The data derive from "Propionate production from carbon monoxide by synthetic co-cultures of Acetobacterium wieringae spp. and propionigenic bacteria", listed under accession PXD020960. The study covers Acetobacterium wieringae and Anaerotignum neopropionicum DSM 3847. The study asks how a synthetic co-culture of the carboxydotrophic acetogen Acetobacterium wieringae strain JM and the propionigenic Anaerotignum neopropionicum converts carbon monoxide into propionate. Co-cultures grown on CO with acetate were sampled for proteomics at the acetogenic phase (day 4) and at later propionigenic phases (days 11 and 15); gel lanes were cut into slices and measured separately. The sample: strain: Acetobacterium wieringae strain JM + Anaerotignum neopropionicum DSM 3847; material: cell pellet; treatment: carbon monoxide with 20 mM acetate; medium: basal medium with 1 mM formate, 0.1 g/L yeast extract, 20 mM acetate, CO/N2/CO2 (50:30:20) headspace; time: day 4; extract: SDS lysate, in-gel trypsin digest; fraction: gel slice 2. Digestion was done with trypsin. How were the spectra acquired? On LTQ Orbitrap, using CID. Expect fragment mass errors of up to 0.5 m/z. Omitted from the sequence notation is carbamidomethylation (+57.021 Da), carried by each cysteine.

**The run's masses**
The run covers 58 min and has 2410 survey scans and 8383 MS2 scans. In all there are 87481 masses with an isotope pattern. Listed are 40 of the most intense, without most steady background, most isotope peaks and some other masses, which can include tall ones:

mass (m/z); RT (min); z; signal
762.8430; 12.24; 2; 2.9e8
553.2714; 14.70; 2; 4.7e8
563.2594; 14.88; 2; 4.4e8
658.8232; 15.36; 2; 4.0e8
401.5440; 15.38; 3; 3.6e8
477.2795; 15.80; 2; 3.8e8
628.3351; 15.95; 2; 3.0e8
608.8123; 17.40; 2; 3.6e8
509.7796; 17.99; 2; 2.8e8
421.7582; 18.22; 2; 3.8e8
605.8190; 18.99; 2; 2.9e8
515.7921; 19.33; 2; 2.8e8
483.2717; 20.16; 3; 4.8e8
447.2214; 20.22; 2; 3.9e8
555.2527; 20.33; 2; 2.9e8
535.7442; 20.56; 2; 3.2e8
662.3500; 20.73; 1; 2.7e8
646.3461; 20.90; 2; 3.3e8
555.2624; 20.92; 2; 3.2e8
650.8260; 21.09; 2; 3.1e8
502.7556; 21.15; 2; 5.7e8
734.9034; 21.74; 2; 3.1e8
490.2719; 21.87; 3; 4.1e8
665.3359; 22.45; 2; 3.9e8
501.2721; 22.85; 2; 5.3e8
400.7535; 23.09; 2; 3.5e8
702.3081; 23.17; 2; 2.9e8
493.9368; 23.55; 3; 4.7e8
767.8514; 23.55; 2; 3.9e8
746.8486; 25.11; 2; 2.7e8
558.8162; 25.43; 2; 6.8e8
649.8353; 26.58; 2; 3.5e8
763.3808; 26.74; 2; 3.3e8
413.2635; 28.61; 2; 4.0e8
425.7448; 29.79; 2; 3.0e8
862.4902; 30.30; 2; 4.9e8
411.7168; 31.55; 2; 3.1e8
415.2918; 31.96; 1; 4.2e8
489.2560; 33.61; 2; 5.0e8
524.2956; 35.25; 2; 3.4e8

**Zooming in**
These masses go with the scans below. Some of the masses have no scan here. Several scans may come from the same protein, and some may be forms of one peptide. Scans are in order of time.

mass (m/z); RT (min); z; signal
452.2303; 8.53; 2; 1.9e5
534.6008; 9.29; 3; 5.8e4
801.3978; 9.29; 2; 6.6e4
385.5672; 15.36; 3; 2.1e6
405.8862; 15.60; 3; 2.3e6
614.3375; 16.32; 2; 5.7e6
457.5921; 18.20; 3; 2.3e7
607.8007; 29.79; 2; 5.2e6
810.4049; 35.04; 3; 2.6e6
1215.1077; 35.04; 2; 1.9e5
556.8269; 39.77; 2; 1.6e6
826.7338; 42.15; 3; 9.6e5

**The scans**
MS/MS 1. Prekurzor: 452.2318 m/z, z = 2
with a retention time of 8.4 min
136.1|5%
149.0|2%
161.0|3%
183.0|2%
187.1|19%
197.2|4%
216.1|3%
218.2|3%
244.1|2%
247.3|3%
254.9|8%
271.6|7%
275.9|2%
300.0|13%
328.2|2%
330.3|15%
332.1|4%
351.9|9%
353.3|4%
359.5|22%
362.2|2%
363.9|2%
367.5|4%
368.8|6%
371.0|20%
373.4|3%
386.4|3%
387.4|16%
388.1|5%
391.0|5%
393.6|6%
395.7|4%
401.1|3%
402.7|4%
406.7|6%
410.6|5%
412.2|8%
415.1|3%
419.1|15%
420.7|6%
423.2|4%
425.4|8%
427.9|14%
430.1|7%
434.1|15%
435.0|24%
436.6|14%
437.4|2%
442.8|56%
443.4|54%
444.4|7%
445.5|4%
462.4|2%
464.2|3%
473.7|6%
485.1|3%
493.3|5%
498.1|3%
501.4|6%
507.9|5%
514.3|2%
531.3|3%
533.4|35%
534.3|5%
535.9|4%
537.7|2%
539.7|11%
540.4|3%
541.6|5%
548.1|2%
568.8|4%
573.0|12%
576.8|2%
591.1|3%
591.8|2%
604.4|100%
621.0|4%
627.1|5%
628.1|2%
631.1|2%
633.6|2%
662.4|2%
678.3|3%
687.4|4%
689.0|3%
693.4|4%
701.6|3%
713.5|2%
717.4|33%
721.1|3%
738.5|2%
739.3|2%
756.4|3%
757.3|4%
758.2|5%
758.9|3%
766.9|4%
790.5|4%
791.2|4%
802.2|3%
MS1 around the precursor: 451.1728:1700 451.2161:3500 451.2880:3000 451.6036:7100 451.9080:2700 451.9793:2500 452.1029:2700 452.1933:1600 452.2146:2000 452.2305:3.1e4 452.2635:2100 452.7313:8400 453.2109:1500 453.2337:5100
Explained peaks: 218.2 -> y2; 332.1 -> y3; 419.1 -> y4; 533.4 -> y5; 604.4 -> y6; 717.4 -> y7; 359.5 -> y7 2+; 187.1 -> b2; 300.0 -> b3; 371.0 -> b4; 739.3 -> b8-H2O; 442.8 -> precursor-H2O 2+; 534.3 -> y5 isotope
What it could be:
1. DALANSNAK 95%

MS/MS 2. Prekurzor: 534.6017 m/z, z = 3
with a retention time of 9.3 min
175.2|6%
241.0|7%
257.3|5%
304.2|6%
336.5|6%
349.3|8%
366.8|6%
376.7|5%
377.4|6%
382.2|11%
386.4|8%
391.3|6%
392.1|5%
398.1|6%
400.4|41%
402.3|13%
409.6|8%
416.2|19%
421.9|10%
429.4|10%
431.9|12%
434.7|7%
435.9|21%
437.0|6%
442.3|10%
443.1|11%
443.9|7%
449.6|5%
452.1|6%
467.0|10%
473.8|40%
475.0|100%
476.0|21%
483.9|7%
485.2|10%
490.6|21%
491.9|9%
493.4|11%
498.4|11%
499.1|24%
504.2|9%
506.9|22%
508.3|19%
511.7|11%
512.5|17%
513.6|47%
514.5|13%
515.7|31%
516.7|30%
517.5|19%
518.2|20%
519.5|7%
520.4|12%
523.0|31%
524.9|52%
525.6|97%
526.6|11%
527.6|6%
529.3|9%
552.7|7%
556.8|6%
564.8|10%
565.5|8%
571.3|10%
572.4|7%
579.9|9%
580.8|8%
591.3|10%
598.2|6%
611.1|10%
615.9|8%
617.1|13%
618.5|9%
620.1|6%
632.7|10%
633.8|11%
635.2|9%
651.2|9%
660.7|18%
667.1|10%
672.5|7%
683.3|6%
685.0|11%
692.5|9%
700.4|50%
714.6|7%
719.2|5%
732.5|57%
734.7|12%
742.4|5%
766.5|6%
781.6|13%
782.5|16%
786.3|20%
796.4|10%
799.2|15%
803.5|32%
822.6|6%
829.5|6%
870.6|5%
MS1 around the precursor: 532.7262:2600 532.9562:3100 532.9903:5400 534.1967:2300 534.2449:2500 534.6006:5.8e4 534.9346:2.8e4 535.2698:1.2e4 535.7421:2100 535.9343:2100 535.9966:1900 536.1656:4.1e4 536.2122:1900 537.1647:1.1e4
Explained peaks: 618.5 -> y5; 732.5 -> y6; 803.5 -> y7; 402.3 -> y7 2+; 515.7 -> y9 2+; 579.9 -> y10 2+; 700.4 -> b6; 400.4 -> b7 2+; 870.6 -> b8; 435.9 -> b8 2+; 685.0 -> b12 2+
What it could be:
1. LSNEQQVANQQQSK 99%

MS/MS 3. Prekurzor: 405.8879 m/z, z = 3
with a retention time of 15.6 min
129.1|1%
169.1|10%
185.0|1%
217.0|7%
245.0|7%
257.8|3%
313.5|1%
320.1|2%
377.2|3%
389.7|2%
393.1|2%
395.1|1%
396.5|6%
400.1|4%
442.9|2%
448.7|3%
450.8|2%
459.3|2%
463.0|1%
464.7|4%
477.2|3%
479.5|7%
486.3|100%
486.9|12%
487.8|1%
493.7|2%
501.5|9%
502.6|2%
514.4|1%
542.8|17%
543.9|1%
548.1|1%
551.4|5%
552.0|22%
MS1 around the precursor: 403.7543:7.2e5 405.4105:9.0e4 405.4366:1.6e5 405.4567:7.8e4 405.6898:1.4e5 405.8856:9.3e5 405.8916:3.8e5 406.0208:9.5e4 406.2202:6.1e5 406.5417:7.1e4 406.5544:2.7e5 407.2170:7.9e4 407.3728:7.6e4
Explained peaks: 442.9 -> y7 2+; 486.3 -> y8 2+; 552.0 -> y9 2+; 245.0 -> b2; 542.8 -> y9-H2O 2+; 217.0 -> a2
What it could be:
1. IMSLQEPNRK 70%

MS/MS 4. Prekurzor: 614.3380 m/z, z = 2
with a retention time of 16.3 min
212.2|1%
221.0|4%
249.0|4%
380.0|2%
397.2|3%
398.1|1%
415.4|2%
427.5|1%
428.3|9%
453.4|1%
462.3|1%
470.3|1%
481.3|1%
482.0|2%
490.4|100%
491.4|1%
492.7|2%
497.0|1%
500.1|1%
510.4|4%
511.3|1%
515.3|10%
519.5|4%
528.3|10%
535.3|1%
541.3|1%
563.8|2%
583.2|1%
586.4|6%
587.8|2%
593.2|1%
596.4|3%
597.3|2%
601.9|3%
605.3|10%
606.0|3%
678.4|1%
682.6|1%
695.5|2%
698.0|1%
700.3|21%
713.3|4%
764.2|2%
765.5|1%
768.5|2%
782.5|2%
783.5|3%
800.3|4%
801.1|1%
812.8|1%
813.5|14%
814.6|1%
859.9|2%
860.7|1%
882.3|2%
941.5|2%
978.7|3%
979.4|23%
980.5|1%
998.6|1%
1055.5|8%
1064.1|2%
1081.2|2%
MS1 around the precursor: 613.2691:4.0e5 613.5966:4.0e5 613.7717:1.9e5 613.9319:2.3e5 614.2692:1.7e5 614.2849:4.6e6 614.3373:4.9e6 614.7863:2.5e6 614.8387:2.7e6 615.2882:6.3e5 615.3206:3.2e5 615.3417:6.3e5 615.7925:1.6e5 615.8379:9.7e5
Explained peaks: 428.3 -> y4; 515.3 -> y5; 586.4 -> y6; 700.3 -> y7; 813.5 -> y8; 941.5 -> y9; 1055.5 -> y11; 415.4 -> b5; 528.3 -> b6; 713.3 -> b8; 800.3 -> b9; 397.2 -> b5-H2O; 510.4 -> b6-H2O; 782.5 -> b9-H2O; 605.3 -> precursor-H2O 2+; 801.1 -> b9 isotope; 814.6 -> y8 isotope
What it could be:
1. TAGGQINASPLAK 99%

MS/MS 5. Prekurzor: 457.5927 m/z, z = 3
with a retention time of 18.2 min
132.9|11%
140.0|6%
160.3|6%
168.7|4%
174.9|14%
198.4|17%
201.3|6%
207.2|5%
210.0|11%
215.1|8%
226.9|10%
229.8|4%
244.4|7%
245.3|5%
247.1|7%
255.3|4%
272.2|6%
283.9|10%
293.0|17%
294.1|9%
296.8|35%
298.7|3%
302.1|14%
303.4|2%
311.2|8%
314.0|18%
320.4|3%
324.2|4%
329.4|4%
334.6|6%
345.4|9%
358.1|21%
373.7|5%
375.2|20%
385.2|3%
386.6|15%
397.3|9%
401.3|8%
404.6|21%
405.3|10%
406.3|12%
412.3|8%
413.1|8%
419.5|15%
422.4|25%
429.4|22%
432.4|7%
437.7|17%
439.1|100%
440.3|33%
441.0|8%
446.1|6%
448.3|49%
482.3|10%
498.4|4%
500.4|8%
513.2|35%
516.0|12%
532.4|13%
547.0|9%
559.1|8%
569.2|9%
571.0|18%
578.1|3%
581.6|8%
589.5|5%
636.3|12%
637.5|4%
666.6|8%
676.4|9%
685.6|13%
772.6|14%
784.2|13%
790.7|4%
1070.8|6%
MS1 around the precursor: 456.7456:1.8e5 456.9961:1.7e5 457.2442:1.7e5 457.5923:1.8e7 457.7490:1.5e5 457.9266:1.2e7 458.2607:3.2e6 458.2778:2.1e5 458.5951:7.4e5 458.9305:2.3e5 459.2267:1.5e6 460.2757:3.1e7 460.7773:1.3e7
Explained peaks: no assignments
What it could be: unidentified

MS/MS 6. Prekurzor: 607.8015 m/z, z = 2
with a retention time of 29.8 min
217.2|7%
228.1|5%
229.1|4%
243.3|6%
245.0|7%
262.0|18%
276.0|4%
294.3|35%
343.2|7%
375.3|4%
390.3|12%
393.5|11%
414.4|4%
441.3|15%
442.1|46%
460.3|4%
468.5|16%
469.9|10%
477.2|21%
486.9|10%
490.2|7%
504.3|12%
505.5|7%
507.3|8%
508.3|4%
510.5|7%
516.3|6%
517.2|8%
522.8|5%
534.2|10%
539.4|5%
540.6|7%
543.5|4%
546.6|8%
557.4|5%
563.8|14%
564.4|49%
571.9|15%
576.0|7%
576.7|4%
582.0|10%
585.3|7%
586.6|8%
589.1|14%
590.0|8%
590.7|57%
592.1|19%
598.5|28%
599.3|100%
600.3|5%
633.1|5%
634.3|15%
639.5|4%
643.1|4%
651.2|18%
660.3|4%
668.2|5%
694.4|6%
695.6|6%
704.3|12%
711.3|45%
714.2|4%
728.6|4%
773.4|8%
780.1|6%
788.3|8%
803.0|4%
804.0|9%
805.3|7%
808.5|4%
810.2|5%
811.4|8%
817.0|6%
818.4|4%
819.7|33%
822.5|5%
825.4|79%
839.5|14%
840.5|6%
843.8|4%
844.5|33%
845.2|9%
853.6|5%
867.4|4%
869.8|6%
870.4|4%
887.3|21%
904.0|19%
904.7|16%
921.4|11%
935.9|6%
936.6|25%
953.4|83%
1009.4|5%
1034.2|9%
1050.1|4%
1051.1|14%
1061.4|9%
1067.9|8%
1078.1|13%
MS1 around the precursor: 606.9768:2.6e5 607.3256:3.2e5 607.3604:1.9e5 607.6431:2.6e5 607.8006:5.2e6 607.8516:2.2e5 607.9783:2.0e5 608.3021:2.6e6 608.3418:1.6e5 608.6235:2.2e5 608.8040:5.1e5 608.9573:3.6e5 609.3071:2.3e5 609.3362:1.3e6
Explained peaks: 294.3 -> y2; 507.3 -> y4; 564.4 -> y5; 711.3 -> y6; 825.4 -> y7; 953.4 -> y8; 477.2 -> y8 2+; 534.2 -> y9 2+; 262.0 -> b2; 390.3 -> b3; 504.3 -> b4; 651.2 -> b5; 822.5 -> b7; 921.4 -> b8; 375.3 -> y3-H2O; 490.2 -> y4-NH3; 245.0 -> b2-NH3; 634.3 -> b5-NH3; 805.3 -> b7-NH3; 508.3 -> y4 isotope
What it could be:
1. FNQNFGNVFK 99%

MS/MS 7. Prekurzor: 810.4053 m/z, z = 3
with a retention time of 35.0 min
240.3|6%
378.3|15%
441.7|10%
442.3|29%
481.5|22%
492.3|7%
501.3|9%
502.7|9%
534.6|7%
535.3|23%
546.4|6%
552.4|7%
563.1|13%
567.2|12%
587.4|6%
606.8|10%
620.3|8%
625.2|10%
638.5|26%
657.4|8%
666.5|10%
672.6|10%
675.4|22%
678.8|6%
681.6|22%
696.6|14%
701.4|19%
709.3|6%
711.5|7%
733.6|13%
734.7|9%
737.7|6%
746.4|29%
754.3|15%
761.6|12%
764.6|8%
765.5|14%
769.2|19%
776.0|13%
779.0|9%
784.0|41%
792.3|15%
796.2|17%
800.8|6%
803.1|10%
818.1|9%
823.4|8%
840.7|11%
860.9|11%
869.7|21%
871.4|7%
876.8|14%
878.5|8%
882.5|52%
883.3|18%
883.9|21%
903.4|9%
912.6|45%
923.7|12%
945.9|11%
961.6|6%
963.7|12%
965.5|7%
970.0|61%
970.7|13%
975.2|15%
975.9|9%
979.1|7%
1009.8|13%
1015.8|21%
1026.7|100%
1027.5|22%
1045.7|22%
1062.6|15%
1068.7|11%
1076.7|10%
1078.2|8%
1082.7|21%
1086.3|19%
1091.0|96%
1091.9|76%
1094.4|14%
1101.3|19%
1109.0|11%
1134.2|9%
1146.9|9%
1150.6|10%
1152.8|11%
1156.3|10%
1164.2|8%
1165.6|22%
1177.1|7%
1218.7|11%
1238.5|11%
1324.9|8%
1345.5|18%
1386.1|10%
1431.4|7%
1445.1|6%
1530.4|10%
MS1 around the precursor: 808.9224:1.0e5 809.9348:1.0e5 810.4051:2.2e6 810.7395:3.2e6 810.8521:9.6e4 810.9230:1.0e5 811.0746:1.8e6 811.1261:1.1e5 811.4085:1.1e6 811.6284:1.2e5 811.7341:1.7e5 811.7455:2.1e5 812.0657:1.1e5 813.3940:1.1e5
Explained peaks: 501.3 -> y5; 638.5 -> y6; 882.5 -> y8; 441.7 -> y8 2+; 1238.5 -> y12; 733.6 -> y14 2+; 769.2 -> y15 2+; 912.6 -> y18 2+; 970.0 -> y19 2+; 1026.7 -> y20 2+; 1091.0 -> y21 2+; 761.6 -> y22 3+; 378.3 -> b3; 681.6 -> b13 2+; 587.4 -> b11-H2O 2+; 765.5 -> b15-H2O 2+; 620.3 -> y6-H2O or y12 2+; 1068.7 -> b21-H2O 2+ or y10
What it could be:
1. FTELDSEAAVQGISVPFHPGAEK 99%

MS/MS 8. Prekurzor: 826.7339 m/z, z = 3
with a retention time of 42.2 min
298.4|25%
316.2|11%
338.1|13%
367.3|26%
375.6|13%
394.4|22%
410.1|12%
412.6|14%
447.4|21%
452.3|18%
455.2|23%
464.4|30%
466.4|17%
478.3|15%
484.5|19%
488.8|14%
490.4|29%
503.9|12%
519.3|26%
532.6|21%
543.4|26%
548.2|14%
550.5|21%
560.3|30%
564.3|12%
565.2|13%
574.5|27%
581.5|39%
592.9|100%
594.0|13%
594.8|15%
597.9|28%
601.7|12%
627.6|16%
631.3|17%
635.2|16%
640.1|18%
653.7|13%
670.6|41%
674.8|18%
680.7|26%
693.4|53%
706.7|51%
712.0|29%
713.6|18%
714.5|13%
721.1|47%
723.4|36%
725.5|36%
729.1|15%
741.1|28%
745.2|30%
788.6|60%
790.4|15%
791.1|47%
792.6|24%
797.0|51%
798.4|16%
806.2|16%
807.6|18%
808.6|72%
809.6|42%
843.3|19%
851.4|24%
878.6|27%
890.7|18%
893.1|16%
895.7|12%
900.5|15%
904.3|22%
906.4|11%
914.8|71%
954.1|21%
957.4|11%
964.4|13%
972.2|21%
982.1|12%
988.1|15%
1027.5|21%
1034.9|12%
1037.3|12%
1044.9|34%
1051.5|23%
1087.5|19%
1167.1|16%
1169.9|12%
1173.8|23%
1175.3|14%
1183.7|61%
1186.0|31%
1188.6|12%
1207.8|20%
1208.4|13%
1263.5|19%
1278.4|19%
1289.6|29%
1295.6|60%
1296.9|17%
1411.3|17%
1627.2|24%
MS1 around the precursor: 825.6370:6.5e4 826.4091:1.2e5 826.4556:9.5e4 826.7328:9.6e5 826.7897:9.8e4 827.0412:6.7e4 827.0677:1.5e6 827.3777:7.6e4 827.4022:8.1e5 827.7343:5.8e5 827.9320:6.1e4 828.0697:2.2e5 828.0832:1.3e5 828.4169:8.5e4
Explained peaks: 519.3 -> y5; 723.4 -> y7; 957.4 -> y9; 1183.7 -> y11; 914.8 -> y17 2+; 988.1 -> y18 2+; 1295.6 -> b11; 797.0 -> b14 2+; 878.6 -> b15 2+; 1051.5 -> b9-NH3; 1044.9 -> b18 2+ or y19 2+
What it could be:
1. FNQNFGNVFKVPEAYFGESGAR 90%

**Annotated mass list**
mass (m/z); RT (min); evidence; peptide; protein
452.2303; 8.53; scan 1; DALANSNAK; NMT1/THI5 like protein (A0A136WJ87)
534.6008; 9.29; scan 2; LSNEQQVANQQQSK; ADP-ribosylglycohydrolase family protein (A0A5D0WI63)
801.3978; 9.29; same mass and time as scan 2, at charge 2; LSNEQQVANQQQSK; ADP-ribosylglycohydrolase family protein (A0A5D0WI63)
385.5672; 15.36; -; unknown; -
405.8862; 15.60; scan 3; IMSLQEPNRK (uncertain); trpS, if the peptide is right
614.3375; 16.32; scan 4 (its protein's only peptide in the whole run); TAGGQINASPLAK; Dihydrolipoamide acetyltransferase component of pyruvate dehydrogenase complex (A0A5D0WTI9) (rests on one peptide)
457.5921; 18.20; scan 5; unknown; -
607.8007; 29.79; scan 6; FNQNFGNVFK; trpS
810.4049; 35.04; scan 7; FTELDSEAAVQGISVPFHPGAEK; NMT1/THI5 like protein (A0A136WJ87)
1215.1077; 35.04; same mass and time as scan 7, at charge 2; FTELDSEAAVQGISVPFHPGAEK; NMT1/THI5 like protein (A0A136WJ87)
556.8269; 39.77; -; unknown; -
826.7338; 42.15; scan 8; FNQNFGNVFKVPEAYFGESGAR; trpS

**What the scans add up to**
- Scans 1 and 7: 2 peptides of NMT1/THI5 like protein (CLNEO_06100, A0A136WJ87, Anaerotignum neopropionicum). These scans cover residues 294-325 of its 334 residues.
- Scans 6 and 8: 2 peptides of Tryptophan--tRNA ligase (trpS, A0A1F2PG77). These scans cover residues 169-190 of its 336 residues. Scan 3 may belong here too.